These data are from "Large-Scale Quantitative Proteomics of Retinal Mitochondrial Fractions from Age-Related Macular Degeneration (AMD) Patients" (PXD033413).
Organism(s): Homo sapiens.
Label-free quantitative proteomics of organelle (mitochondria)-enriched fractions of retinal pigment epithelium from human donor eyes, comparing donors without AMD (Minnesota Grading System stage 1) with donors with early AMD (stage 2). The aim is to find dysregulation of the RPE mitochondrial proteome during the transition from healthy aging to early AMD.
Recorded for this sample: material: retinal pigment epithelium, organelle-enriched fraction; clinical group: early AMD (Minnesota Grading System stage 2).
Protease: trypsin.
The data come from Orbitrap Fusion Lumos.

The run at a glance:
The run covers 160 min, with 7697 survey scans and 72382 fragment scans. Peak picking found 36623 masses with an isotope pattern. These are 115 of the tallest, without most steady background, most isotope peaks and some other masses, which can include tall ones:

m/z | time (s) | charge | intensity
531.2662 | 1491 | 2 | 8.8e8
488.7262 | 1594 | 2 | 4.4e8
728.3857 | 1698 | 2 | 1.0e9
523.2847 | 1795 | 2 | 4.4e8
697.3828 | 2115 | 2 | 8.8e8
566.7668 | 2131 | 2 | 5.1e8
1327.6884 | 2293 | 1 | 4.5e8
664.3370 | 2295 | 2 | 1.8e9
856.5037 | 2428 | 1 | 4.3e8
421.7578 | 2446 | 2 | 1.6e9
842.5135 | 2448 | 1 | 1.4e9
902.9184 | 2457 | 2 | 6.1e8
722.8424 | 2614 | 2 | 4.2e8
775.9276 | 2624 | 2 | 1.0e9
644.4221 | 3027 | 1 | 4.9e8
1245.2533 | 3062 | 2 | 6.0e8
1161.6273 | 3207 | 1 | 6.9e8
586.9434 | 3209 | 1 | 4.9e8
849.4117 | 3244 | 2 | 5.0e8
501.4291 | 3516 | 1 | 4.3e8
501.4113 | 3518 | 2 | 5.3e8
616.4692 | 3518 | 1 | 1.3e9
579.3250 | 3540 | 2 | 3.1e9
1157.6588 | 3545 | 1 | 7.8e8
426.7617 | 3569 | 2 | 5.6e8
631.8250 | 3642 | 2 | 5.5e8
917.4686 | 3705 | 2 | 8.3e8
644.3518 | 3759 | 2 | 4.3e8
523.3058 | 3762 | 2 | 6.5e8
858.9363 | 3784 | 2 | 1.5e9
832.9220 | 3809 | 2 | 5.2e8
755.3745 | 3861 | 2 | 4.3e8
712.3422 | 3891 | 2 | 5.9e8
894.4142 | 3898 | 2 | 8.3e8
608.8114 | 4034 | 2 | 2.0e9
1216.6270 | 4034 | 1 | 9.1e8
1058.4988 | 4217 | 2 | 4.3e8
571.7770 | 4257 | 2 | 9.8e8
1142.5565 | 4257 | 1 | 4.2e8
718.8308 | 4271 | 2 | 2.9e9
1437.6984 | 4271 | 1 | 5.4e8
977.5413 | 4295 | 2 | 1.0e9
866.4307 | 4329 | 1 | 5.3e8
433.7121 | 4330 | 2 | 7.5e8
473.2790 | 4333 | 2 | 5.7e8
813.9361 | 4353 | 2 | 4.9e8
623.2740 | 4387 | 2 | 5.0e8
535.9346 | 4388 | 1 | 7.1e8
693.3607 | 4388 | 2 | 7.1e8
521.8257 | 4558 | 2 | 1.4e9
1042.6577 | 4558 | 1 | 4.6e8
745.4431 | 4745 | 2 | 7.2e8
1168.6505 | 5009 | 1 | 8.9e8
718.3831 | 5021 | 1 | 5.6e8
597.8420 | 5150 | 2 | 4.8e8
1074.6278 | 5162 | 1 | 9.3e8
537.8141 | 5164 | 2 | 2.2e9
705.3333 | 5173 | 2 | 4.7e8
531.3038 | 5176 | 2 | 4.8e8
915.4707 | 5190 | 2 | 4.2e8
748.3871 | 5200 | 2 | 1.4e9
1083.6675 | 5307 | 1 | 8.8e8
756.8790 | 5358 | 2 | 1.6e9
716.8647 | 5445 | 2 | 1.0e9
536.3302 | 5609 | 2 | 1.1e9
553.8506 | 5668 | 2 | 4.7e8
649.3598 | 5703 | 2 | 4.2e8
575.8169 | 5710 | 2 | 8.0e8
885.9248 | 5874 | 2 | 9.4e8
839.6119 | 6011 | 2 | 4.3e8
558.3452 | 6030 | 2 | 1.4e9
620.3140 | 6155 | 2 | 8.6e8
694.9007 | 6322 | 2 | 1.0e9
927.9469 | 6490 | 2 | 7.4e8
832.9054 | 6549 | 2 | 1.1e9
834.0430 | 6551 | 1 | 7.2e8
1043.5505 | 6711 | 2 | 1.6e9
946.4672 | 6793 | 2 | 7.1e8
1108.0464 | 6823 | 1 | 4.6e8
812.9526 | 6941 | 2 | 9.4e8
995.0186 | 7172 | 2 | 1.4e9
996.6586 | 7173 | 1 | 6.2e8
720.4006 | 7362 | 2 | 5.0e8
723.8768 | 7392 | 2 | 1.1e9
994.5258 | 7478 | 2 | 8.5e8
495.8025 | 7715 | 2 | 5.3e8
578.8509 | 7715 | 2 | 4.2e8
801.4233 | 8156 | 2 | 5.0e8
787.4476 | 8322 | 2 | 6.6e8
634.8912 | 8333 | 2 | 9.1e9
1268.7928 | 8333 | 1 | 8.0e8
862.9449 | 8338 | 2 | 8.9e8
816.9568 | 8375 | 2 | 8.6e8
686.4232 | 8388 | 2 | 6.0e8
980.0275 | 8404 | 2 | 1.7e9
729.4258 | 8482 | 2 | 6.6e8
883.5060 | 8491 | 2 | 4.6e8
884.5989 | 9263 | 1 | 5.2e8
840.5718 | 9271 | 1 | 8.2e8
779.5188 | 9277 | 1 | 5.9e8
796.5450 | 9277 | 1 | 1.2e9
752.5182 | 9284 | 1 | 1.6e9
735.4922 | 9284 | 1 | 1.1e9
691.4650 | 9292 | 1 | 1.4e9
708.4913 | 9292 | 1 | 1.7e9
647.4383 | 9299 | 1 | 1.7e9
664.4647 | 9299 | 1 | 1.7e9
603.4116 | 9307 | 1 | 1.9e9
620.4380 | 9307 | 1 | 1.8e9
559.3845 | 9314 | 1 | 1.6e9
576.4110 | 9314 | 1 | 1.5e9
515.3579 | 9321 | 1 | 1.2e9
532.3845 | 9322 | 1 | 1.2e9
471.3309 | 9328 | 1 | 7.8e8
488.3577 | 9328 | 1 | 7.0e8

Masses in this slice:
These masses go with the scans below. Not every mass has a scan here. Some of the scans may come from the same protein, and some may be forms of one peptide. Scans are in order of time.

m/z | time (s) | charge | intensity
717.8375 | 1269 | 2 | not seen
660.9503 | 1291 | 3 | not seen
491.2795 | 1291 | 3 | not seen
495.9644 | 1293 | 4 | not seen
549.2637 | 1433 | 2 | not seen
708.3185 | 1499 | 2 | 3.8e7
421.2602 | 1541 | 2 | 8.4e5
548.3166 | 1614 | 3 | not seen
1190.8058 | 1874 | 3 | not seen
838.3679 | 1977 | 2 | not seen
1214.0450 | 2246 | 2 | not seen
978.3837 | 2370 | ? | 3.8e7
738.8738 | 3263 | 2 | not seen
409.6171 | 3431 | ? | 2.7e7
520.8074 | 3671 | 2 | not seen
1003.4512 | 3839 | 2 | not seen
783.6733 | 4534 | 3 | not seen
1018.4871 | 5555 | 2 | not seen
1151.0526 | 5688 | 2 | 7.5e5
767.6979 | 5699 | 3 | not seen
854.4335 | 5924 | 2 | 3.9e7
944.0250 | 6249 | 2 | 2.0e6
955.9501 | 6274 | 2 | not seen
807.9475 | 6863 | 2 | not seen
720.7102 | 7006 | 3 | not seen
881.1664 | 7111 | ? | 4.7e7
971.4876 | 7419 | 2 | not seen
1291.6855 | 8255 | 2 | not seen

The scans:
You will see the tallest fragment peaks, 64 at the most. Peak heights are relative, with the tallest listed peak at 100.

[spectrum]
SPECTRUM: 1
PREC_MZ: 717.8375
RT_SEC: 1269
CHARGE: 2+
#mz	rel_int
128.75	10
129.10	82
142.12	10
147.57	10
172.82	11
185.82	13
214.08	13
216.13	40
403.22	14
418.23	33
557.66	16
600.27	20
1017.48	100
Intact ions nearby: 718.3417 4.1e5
Ranked matches:
  KSSWQGENQSQR | 60%
  something else | 40%
From: Histone-lysine N-methyltransferase PRDM7 (PRDM7, Q9NQW5), if the peptide is right
Ion assignments:
  216.13 b2
  600.27 b5-NH3

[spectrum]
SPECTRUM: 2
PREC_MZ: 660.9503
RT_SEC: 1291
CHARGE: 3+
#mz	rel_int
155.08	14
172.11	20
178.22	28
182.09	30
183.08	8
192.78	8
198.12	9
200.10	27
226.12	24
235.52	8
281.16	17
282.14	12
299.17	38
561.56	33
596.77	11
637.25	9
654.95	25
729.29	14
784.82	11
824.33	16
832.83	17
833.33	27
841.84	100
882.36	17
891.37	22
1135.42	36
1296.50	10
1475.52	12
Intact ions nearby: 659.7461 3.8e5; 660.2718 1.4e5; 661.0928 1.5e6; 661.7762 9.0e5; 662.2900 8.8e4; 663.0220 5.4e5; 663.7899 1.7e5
Ranked matches:
  QAVPQANHTESC(+57.02)HEC(+57.02)GR | 90%
From: Pleckstrin homology domain-containing family A member 7 (PLEKHA7, Q6IQ23)
Ion assignments:
  841.84 y14 2+
  299.17 b3
  1135.42 y9
  561.56 y14 3+
  182.09 b2-H2O
  833.33 y14-NH3 2+
  200.10 b2
  654.95 prec-H2O 3+
  226.12 PQ internal
  891.37 y15 2+
  172.11 a2
  832.83 y14-H2O 2+
  281.16 b3-H2O
  882.36 y15-H2O 2+
  729.29 y12 2+
  282.14 b3-NH3
  198.12 PQ-CO internal
  183.08 b2-NH3

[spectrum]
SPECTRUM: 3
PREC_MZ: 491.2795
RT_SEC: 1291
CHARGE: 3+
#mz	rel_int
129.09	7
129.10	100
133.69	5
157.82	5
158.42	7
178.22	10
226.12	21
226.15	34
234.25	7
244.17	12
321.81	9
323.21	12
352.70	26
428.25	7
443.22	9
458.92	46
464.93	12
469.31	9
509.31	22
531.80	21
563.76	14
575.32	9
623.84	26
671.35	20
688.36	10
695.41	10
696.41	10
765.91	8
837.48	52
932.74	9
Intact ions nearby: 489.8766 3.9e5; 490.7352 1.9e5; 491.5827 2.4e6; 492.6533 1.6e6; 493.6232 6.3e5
Ranked matches:
  KPPVTFAEKGELR | 60%
  something else | 40%
From: Tripartite motif-containing protein 29 (TRIM29, Q14134), if the peptide is right
Ion assignments:
  226.15 b2
  623.84 y11 2+
  323.21 b3
  575.32 y10 2+

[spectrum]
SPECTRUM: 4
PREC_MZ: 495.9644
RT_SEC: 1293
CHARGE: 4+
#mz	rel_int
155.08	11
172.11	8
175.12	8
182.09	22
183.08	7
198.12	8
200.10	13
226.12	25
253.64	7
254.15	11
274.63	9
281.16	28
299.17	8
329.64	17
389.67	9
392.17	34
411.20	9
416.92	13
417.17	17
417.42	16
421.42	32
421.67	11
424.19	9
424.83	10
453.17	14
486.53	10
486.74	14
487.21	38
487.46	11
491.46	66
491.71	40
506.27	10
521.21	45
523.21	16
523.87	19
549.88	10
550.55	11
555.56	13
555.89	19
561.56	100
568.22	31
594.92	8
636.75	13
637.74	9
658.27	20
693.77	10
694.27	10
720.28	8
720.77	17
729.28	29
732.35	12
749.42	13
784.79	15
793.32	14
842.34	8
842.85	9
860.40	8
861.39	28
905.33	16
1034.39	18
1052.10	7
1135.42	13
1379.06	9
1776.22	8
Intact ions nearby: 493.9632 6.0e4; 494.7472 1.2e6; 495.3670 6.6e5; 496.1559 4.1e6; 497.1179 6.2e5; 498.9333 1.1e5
The same neutral mass as scan 2, at another charge and at about the same time. The peaks in common include scan 2's b2, b3, y9, y12 2+ and y14 3+.
Ranked matches:
  QAVPQANHTESC(+57.02)HEC(+57.02)GR | 99%
From: Pleckstrin homology domain-containing family A member 7 (PLEKHA7, Q6IQ23)
Ion assignments:
  561.56 y14 3+
  491.46 prec-H2O 4+
  521.21 y4
  491.71 prec-NH3 4+
  392.17 y3
  421.42 y14 4+
  568.22 y9 2+
  729.28 y12 2+
  281.16 b3-H2O
  226.12 PQ internal
  182.09 b2-H2O
  658.27 y5
  1034.39 y8
  720.77 y12-NH3 2+
  329.64 y5 2+
  905.33 y7
  784.79 y13-NH3 2+
  793.32 y13 2+
  453.17 y7 2+
  1135.42 y9
  636.75 y10 2+
  200.10 b2
  421.67 y14 4+ isotope
  694.27 y11 2+ isotope
  693.77 y11 2+
  486.53 y12 3+
  506.27 b5-H2O
  424.83 y10 3+
  411.20 PQAN internal
  172.11 a2
  299.17 b3
  175.12 y1
  198.12 PQ-CO internal
  720.28 y12-H2O 2+
  183.08 b2-NH3

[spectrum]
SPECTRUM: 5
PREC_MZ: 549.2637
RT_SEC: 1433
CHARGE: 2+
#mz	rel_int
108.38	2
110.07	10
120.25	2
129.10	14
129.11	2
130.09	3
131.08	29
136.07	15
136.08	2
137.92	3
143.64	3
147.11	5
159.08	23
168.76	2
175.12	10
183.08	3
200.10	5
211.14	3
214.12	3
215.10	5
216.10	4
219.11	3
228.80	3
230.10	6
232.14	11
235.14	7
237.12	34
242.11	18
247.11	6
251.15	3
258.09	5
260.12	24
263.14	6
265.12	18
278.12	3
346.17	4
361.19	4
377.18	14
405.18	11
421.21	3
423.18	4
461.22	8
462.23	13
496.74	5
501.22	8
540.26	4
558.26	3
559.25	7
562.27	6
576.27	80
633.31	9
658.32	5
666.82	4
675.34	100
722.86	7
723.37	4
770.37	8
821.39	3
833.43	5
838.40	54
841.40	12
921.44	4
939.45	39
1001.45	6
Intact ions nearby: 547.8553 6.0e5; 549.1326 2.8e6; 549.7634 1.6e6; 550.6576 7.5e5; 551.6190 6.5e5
Ranked matches:
  SATYVNTEGR | 99%
From: NADH-ubiquinone oxidoreductase 75 kDa subunit, mitochondrial (NDUFS1, P28331)
Ion assignments:
  675.34 y6
  576.27 y5
  838.40 y7
  939.45 y8
  237.12 TY-CO internal
  131.08 a2
  260.12 b3
  159.08 b2
  242.11 b3-H2O
  265.12 TY internal
  136.07 imm. Y
  377.18 YVN internal
  462.23 y4
  405.18 b4-H2O
  232.14 y2
  175.12 y1
  461.22 y8-H2O 2+
  235.14 YV-CO internal
  559.25 y5-NH3
  263.14 YV internal
  247.11 TY-H2O internal
  496.74 y9-H2O 2+
  658.32 y6-NH3
  540.26 prec-H2O 2+
  216.10 NT internal
  921.44 y8-H2O
  423.18 b4
  361.19 y3
  821.39 y7-NH3
  558.26 y5-H2O
  214.12 VN internal

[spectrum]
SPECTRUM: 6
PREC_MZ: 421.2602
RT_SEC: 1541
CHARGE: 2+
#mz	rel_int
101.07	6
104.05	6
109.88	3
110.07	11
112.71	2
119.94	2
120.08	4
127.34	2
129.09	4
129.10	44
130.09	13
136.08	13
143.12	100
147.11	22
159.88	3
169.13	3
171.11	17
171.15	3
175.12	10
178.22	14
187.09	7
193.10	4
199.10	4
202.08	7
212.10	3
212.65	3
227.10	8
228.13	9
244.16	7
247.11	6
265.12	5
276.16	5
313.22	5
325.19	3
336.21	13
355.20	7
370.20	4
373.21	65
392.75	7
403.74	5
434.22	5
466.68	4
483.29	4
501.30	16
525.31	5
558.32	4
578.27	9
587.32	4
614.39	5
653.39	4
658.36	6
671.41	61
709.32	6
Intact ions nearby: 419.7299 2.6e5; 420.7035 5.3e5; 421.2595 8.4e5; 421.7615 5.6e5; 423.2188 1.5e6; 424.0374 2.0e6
Ranked matches:
  GLGLKPEK | 99%
From: Lysophosphatidylcholine acyltransferase 1 (LPCAT1, Q8NF37)
Ion assignments:
  143.12 a2
  373.21 y3
  671.41 y6
  129.10 y1-H2O
  147.11 y1
  171.11 b2
  501.30 y4
  336.21 y6 2+
  130.09 y1-NH3
  228.13 b3
  227.10 PE internal
  355.20 y3-H2O
  392.75 y7 2+
  276.16 y2
  614.39 y5
  653.39 y6-H2O
  483.29 y4-H2O

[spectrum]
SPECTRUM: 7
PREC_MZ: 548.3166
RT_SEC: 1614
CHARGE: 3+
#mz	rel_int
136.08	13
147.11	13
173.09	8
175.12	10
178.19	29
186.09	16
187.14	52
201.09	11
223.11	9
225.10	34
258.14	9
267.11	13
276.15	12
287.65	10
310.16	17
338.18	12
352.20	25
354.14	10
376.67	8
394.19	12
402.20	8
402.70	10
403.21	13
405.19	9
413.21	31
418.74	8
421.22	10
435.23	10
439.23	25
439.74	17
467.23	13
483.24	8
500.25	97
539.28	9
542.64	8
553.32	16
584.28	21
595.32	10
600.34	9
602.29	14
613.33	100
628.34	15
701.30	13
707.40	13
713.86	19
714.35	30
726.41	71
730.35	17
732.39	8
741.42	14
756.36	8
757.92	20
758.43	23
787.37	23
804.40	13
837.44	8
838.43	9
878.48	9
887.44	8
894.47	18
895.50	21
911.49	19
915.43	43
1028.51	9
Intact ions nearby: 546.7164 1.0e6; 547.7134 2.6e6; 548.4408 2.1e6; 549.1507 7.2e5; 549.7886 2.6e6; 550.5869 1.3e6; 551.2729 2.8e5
Ranked matches:
  KTTLALHHLSSGHLK | 90%
From: ER membrane protein complex subunit 1 (EMC1, Q8N766)
Ion assignments:
  758.43 y14 2+ isotope
  757.92 y14 2+
  439.74 y8 2+
  628.34 y6
  741.42 y7
  707.40 y13 2+
  147.11 y1
  600.34 y11 2+
  878.48 y8
  542.64 prec-NH3 3+

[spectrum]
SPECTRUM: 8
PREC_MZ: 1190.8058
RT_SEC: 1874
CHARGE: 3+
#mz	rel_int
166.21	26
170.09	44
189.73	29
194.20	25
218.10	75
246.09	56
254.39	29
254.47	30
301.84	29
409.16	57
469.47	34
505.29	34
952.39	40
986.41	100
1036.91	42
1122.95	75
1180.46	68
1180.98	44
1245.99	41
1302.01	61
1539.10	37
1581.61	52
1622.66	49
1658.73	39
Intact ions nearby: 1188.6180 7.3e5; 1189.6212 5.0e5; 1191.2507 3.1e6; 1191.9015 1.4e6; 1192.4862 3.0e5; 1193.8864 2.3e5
Ranked matches:
  NMYSGGENVQMN(+0.98)GDTPHDGGHGGGGHGDC(+57.02)EELQR | 60%
  something else | 40%
From: Electrogenic sodium bicarbonate cotransporter 1 (SLC4A4, Q9Y6R1), if the peptide is right
Ion assignments:
  986.41 y19 2+
  218.10 a2
  1122.95 y22 2+
  1180.46 y23 2+
  409.16 b3
  246.09 b2
  1581.61 y31 2+
  1622.66 y16
  1245.99 y24 2+
  952.39 b9

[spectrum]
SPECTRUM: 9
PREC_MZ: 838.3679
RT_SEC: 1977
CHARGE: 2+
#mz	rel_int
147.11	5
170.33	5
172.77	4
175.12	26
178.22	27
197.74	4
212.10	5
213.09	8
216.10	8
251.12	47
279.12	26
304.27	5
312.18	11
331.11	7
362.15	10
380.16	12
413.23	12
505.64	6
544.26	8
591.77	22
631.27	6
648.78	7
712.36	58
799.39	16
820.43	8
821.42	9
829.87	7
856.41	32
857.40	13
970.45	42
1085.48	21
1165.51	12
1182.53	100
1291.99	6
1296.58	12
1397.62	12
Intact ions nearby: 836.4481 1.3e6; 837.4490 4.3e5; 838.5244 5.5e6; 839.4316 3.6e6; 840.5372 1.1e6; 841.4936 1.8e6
Ranked matches:
  MFTNPDNGSPAMTHR | 99%
From: Electrogenic sodium bicarbonate cotransporter 1 (SLC4A4, Q9Y6R1)
Ion assignments:
  1182.53 y11
  712.36 y6
  251.12 a2
  970.45 y9
  856.41 y8
  175.12 y1
  279.12 b2
  591.77 y11 2+
  1085.48 y10
  799.39 y7
  1397.62 y13
  413.23 y3
  1296.58 y12
  1165.51 y11-NH3
  380.16 b3
  312.18 y2
  362.15 b3-H2O
  216.10 TN internal
  544.26 y4
  213.09 PD internal
  212.10 NP internal

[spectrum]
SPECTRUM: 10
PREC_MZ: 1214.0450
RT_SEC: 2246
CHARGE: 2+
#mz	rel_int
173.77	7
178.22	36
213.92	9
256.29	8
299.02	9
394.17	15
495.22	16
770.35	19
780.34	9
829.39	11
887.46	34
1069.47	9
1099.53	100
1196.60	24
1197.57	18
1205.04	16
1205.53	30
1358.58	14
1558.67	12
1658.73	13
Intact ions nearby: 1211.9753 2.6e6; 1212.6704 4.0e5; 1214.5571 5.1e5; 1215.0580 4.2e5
Ranked matches:
  ELTEEQGRDYHAEVFQTC(+57.02)SK | 90%
From: Enoyl-CoA hydratase domain-containing protein 3, mitochondrial (ECHDC3, Q96DC8)
Ion assignments:
  1205.53 prec-NH3 2+
  770.35 y6
  1205.04 prec-H2O 2+
  495.22 y4
  394.17 y3
  1358.58 b11
  1558.67 b13

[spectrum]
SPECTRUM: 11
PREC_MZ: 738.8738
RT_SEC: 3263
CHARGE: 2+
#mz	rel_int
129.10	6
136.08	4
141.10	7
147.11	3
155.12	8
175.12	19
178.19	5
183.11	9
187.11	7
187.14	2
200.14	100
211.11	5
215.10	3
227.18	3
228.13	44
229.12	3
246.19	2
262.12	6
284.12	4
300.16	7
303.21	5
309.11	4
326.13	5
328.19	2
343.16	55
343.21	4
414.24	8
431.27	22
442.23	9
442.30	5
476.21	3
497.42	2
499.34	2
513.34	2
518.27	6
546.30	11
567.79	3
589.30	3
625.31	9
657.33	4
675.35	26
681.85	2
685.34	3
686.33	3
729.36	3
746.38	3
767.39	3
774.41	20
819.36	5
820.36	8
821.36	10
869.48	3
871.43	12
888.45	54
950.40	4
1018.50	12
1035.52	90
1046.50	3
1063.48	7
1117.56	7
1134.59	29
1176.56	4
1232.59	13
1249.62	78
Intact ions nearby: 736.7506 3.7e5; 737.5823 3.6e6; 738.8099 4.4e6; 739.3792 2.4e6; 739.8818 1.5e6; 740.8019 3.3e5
Ranked matches:
  NIDVFNVEDQKR | 99%
From: Golgi membrane protein 1 (GOLM1, Q8NBJ4)
Ion assignments:
  200.14 a2
  1035.52 y8
  1249.62 y10
  343.16 b3
  888.45 y7
  228.13 b2
  1134.59 y9
  675.35 y5
  431.27 y3
  774.41 y6
  175.12 y1
  1232.59 y10-NH3
  1018.50 y8-NH3
  871.43 y7-NH3
  546.30 y4
  442.23 b4
  625.31 y10 2+
  414.24 a4
  1117.56 y9-NH3
  187.11 DV-CO internal
  518.27 y8 2+
  262.12 FN internal
  326.13 b3-NH3
  303.21 y2
  211.11 b2-NH3
  657.33 y5-H2O
  215.10 DV internal
  229.12 ID internal
  589.30 b5
  476.21 DVFN internal
  681.85 y11 2+
  328.19 IDV internal

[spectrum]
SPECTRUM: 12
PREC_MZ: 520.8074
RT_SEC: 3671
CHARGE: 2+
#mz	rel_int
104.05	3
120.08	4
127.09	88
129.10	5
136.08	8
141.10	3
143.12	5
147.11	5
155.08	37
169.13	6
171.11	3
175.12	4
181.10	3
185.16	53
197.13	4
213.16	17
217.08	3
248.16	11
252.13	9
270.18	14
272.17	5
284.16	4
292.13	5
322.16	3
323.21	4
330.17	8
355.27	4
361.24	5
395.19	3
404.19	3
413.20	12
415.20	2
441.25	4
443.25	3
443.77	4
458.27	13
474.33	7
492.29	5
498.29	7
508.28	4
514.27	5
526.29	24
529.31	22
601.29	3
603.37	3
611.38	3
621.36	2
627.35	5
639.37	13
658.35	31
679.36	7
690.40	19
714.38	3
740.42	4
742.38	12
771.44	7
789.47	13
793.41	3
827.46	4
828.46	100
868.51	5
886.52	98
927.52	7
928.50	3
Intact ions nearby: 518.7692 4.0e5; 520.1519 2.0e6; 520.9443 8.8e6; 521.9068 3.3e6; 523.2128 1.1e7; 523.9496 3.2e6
Ranked matches:
  LVGLEAPSVR | 99%
From: Retinol dehydrogenase 13 (RDH13, Q8NBN7)
Ion assignments:
  828.46 y8
  185.16 a2
  658.35 y6
  529.31 y5
  213.16 b2
  270.18 b3
  458.27 y4
  771.44 y7
  927.52 y9
  175.12 y1
  284.16 PSV internal
  441.25 y4-NH3

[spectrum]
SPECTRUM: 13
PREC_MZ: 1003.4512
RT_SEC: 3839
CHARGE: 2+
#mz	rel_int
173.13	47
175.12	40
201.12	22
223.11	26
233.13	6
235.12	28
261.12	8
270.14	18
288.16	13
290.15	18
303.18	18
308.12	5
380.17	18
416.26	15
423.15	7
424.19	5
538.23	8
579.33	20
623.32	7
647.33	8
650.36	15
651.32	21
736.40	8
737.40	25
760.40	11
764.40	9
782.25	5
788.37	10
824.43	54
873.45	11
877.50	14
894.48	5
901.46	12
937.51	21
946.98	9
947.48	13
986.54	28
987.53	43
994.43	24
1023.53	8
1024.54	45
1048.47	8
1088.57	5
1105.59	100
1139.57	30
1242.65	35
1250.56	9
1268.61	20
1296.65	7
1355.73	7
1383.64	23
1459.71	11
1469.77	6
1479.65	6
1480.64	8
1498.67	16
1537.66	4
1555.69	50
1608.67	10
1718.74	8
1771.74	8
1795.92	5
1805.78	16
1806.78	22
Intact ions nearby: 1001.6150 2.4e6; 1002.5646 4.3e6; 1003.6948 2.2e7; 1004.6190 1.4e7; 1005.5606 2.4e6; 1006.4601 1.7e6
Ranked matches:
  TVTSSDEMMKSYVAWDR | 20%
  TVSTSDEMMKSYVAWDR | 5%
  something else | 75%
The peaks leave doubt about the order of one residue pair.
From: DNA-dependent protein kinase catalytic subunit (PRKDC, P78527), if the peptide is right
Ion assignments (top candidate):
  173.13 a2
  175.12 y1
  1806.78 y15 isotope
  201.12 b2
  270.14 VTS-H2O internal
  290.15 y2
  1805.78 y15
  288.16 VTS internal

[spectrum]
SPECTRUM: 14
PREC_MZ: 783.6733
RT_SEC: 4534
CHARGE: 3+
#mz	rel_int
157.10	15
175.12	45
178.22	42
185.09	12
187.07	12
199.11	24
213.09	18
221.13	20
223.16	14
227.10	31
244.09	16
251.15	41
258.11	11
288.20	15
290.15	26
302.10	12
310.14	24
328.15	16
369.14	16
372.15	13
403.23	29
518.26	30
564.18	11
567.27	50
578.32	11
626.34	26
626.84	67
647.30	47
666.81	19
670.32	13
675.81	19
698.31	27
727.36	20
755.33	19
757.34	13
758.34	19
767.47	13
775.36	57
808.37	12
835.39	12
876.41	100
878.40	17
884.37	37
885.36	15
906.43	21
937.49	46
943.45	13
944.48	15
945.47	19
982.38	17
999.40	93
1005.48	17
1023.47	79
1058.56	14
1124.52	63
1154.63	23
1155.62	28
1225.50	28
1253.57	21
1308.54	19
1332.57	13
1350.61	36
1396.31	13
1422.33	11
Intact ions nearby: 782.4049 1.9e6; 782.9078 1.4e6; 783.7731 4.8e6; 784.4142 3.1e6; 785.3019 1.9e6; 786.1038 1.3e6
Ranked matches:
  HLANMMGEDPETFTQEDIDR | 99%
From: Small ribosomal subunit protein uS9m (MRPS9, P82933)
Ion assignments:
  876.41 y7
  999.40 b9
  1023.47 y8
  1124.52 y9
  775.36 y6
  567.27 b5
  647.30 y5
  175.12 y1
  251.15 b2
  884.37 b8
  1350.61 y11
  227.10 PE internal
  518.26 y4
  403.23 y3
  1225.50 b11
  698.31 b6
  290.15 y2
  310.14 PET-H2O internal
  199.11 PE-CO internal
  1253.57 y10
  1308.54 b12-H2O
  758.34 y6-NH3
  755.33 b7
  675.81 y11 2+
  666.81 y11-H2O 2+
  213.09 DP internal
  982.38 b9-NH3
  328.15 PET internal
  223.16 a2
  757.34 y6-H2O
  185.09 DP-CO internal
  302.10 GED internal
  187.07 GE internal
  258.11 QE internal

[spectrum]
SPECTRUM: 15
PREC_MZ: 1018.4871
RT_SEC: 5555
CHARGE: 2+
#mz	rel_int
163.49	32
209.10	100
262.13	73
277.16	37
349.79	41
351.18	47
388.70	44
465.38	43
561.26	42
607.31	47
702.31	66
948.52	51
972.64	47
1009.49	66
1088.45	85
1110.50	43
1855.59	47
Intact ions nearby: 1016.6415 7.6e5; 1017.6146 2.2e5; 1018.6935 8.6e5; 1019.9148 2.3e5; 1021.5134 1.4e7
Ranked matches:
  HAAATFC(+57.02)SNQPFALEMIK | 60%
  something else | 40%
From: Rho guanine nucleotide exchange factor 12 (ARHGEF12, Q9NZN5), if the peptide is right
Ion assignments:
  209.10 b2
  1088.45 b10
  262.13 b3-H2O
  702.31 b13 2+
  948.52 y8
  351.18 b4

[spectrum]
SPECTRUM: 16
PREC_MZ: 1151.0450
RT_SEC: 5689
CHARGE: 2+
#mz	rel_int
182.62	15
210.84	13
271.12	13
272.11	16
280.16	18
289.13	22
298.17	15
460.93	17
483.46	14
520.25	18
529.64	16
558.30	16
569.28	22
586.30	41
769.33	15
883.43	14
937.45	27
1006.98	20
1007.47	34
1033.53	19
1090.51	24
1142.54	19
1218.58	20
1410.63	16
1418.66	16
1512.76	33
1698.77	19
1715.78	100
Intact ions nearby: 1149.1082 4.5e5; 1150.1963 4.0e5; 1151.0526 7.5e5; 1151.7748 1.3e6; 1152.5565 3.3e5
Ranked matches:
  C(+57.02)KPSLPAEAEGAAQELENQMK | 90%
From: Transmembrane protein 120A (TMEM120A, Q9BXJ8)
Ion assignments:
  1715.78 y16
  586.30 b5
  937.45 b9-NH3
  1090.51 y9
  289.13 b2
  569.28 b5-NH3
  1006.98 y19 2+
  1218.58 y11
  1698.77 y16-NH3
  1142.54 prec-NH3 2+
  520.25 y4
  280.16 PSL-H2O internal
  1418.66 y13
  272.11 b2-NH3
  298.17 PSL internal
  883.43 b8
  271.12 b2-H2O

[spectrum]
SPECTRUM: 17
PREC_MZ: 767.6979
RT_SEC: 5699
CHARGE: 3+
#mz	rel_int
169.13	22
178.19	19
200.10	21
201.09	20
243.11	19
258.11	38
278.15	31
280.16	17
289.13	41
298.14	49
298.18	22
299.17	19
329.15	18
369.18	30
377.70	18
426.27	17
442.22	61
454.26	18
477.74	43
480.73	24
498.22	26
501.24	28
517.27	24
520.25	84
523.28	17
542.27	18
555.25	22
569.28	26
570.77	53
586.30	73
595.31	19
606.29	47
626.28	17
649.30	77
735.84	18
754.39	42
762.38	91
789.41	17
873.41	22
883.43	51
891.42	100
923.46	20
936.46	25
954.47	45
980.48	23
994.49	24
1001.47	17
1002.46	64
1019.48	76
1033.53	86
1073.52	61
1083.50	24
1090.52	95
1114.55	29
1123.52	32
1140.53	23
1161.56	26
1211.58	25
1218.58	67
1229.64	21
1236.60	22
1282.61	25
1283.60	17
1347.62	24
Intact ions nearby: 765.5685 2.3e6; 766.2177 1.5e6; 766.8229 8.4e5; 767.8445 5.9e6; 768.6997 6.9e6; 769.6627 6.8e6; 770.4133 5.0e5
Same neutral mass as scan 16, at another charge and at about the same time. Recurring here: scan 16's b2, b5, b8, y4, y9 and y11.
Ranked matches:
  C(+57.02)KPSLPAEAEGAAQELENQMK | 99%
From: Transmembrane protein 120A (TMEM120A, Q9BXJ8)
Ion assignments:
  891.42 y7
  1090.52 y9
  762.38 y6
  520.25 y4
  649.30 y5
  1019.48 y8
  586.30 b5
  1218.58 y11
  1002.46 y8-NH3
  442.22 b8 2+
  570.77 b11 2+
  883.43 b8
  298.14 PAE internal
  606.29 b12 2+
  954.47 b9
  477.74 b9 2+
  754.39 b7
  289.13 b2
  258.11 QE internal
  278.15 y2
  369.18 PAEA internal
  501.24 y8-H2O 2+
  1161.56 y10
  569.28 b5-NH3
  498.22 PAEAE internal
  1211.58 b12
  1282.61 b13
  936.46 b9-H2O
  1347.62 y12
  1140.53 b11
  298.18 PSL internal
  873.41 y7-H2O
  200.10 AQ internal
  201.09 AE internal
  243.11 NQ internal
  329.15 AQE internal
  377.70 b7 2+
  542.27 b10 2+
  1001.47 y8-H2O
  280.16 PSL-H2O internal

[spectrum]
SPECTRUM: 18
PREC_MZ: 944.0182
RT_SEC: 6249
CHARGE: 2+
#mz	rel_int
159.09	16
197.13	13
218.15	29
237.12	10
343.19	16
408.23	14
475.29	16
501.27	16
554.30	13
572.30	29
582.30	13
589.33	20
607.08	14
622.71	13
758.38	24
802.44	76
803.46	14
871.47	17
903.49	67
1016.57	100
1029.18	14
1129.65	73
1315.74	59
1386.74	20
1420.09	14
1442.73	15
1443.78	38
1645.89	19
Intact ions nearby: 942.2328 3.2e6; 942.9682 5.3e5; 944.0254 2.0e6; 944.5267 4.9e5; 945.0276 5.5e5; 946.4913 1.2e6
Ranked matches:
  AAVTTGAWILTGGVNTGVAK | 99%
From: Transient receptor potential cation channel subfamily M member 7 (TRPM7, Q96QT4)
Ion assignments:
  1016.57 y11
  802.44 y9
  1129.65 y12
  903.49 y10
  1315.74 y13
  1443.78 y15
  218.15 y2
  572.30 b7
  758.38 b8
  589.33 y6
  1645.89 y17
  871.47 b9
  159.09 imm. W
  343.19 b4
  501.27 b6
  475.29 y5
  554.30 b7-H2O

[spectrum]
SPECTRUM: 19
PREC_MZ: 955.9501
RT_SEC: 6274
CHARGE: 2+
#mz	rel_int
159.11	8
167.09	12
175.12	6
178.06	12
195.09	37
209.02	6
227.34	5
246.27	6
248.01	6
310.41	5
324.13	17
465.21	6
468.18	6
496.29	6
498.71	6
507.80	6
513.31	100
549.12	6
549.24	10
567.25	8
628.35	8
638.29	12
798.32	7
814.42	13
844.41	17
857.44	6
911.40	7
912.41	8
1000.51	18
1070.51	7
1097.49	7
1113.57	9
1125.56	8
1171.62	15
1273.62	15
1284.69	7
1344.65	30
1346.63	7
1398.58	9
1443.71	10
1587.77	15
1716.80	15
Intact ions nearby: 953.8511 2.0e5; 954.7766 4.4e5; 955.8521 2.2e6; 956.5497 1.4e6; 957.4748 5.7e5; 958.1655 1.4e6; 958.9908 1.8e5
Ranked matches:
  GHEGSVAC(+57.02)LWWDPIQR | 99%
From: WD repeat and FYVE domain-containing protein 1 (WDFY1, Q8IWB7)
Ion assignments:
  513.31 y4
  195.09 b2
  1344.65 y10
  1000.51 y7
  324.13 b3
  1587.77 y13
  1716.80 y14
  1273.62 y9
  814.42 y6
  167.09 a2
  638.29 b7
  1443.71 y11
  549.24 b10 2+
  1398.58 b12
  1113.57 y8
  628.35 y5
  567.25 b6
  912.41 b9 isotope
  911.40 b9
  798.32 b8
  1097.49 b10
  496.29 y4-NH3
  175.12 y1
  468.18 b5

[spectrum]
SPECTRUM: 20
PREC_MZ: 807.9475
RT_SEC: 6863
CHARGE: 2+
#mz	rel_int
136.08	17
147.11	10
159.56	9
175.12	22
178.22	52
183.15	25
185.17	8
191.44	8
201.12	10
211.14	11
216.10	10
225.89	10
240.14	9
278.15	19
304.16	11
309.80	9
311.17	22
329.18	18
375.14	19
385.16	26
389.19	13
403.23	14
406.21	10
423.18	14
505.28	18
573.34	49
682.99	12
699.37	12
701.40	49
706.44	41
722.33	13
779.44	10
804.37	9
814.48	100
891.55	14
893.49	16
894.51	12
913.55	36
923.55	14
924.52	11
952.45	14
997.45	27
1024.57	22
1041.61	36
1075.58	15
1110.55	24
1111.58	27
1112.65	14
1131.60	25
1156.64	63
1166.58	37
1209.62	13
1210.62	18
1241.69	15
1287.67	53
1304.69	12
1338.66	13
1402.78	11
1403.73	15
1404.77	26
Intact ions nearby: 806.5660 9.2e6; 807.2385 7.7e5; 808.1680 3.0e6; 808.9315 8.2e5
Ranked matches: none found
Some peaks fit a peptide that may have been co-isolated: LSQMDQVIQGLVER, 2+, precursor 808.43. Ions: y1 175.12, b2 201.12, y2 304.16, b3 329.18, y3 403.23, y5 573.34, y6 701.40, y7 814.48, y8 913.55, y9 1041.61, y10 1156.64, y11 1287.67

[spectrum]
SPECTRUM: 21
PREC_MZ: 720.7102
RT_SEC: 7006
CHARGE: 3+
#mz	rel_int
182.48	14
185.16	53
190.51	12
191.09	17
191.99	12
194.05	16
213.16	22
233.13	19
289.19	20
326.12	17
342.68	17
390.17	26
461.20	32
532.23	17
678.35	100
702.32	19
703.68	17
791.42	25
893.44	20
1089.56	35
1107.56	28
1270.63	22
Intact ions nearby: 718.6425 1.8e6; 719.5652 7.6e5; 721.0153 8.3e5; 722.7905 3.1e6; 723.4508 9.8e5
Ranked matches:
  LVEDIGHELTYVLPYEAAK | 90%
From: Phospholipid-transporting ATPase ABCA1 (ABCA1, O95477)
Ion assignments:
  678.35 y6
  185.16 a2
  1089.56 b10-H2O
  461.20 PYEA internal
  1107.56 b10
  390.17 PYE internal
  791.42 y7
  213.16 b2
  1270.63 b11
  289.19 y3
  893.44 b8

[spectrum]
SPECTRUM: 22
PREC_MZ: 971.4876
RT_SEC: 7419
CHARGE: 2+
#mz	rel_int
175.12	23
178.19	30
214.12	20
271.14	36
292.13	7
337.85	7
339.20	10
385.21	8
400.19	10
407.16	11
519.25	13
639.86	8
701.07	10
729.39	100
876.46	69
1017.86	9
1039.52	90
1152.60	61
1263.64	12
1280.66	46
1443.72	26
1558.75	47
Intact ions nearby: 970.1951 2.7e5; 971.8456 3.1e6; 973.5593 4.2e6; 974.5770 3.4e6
Ranked matches:
  VNGIDYQLYFPITQDR | 99%
From: Small ribosomal subunit protein uS9m (MRPS9, P82933)
Ion assignments:
  729.39 y6
  1039.52 y8
  876.46 y7
  1152.60 y9
  1558.75 y12
  1280.66 y10
  271.14 b3
  1443.72 y11
  175.12 y1
  214.12 b2
  519.25 y4
  1263.64 y10-NH3
  407.16 DYQ internal
  400.19 NGID internal
  292.13 YQ internal

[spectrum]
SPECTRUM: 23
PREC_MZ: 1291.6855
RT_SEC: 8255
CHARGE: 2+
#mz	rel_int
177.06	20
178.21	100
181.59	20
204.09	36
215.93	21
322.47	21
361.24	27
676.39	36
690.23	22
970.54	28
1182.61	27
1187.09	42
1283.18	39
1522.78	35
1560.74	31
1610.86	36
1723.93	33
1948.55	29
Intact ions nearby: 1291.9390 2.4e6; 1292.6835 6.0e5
Ranked matches:
  SLQSLDSQIGHLQDLSALTVDTLK | 60%
  something else | 40%
From: Transient receptor potential cation channel subfamily M member 7 (TRPM7, Q96QT4), if the peptide is right
Ion assignments:
  1283.18 prec-NH3 2+
  676.39 y6
  1610.86 y15
  1723.93 y16
  1182.61 y22-H2O 2+
  361.24 y3

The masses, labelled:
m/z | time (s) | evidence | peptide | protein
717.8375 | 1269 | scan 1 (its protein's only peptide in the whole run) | KSSWQGENQSQR (uncertain) | PRDM7, if the peptide is right (rests on one peptide)
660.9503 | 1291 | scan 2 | QAVPQANHTESC(+57.02)HEC(+57.02)GR | PLEKHA7
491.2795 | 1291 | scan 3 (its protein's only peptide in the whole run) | KPPVTFAEKGELR (uncertain) | TRIM29, if the peptide is right (rests on one peptide)
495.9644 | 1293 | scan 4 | QAVPQANHTESC(+57.02)HEC(+57.02)GR | PLEKHA7
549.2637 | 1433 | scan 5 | SATYVNTEGR | NDUFS1
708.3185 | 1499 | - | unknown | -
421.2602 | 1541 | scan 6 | GLGLKPEK | LPCAT1
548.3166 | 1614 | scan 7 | KTTLALHHLSSGHLK | EMC1
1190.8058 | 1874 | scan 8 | NMYSGGENVQMN(+0.98)GDTPHDGGHGGGGHGDC(+57.02)EELQR (uncertain) | SLC4A4, if the peptide is right
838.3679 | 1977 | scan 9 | MFTNPDNGSPAMTHR | SLC4A4
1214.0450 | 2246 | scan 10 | ELTEEQGRDYHAEVFQTC(+57.02)SK | ECHDC3
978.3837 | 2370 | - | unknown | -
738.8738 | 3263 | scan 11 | NIDVFNVEDQKR | GOLM1
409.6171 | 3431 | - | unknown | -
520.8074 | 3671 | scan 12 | LVGLEAPSVR | RDH13
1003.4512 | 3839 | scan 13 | TVTSSDEMMKSYVAWDR (only a guess) | PRKDC, if the peptide is right
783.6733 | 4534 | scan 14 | HLANMMGEDPETFTQEDIDR | MRPS9
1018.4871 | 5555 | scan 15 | HAAATFC(+57.02)SNQPFALEMIK (uncertain) | ARHGEF12, if the peptide is right
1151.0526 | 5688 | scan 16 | C(+57.02)KPSLPAEAEGAAQELENQMK | TMEM120A
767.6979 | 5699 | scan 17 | C(+57.02)KPSLPAEAEGAAQELENQMK | TMEM120A
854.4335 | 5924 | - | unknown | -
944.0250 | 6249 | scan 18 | AAVTTGAWILTGGVNTGVAK | TRPM7
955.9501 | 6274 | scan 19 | GHEGSVAC(+57.02)LWWDPIQR | WDFY1
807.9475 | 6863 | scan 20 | unknown | -
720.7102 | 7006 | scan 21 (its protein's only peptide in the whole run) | LVEDIGHELTYVLPYEAAK | ABCA1 (rests on one peptide)
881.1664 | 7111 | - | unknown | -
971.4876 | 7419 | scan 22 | VNGIDYQLYFPITQDR | MRPS9
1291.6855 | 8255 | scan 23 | SLQSLDSQIGHLQDLSALTVDTLK (uncertain) | TRPM7, if the peptide is right

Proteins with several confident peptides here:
- Scans 14 and 22: 2 peptides of Small ribosomal subunit protein uS9m (MRPS9, P82933). These scans cover residues 87-106 and 295-310 of its 396 residues.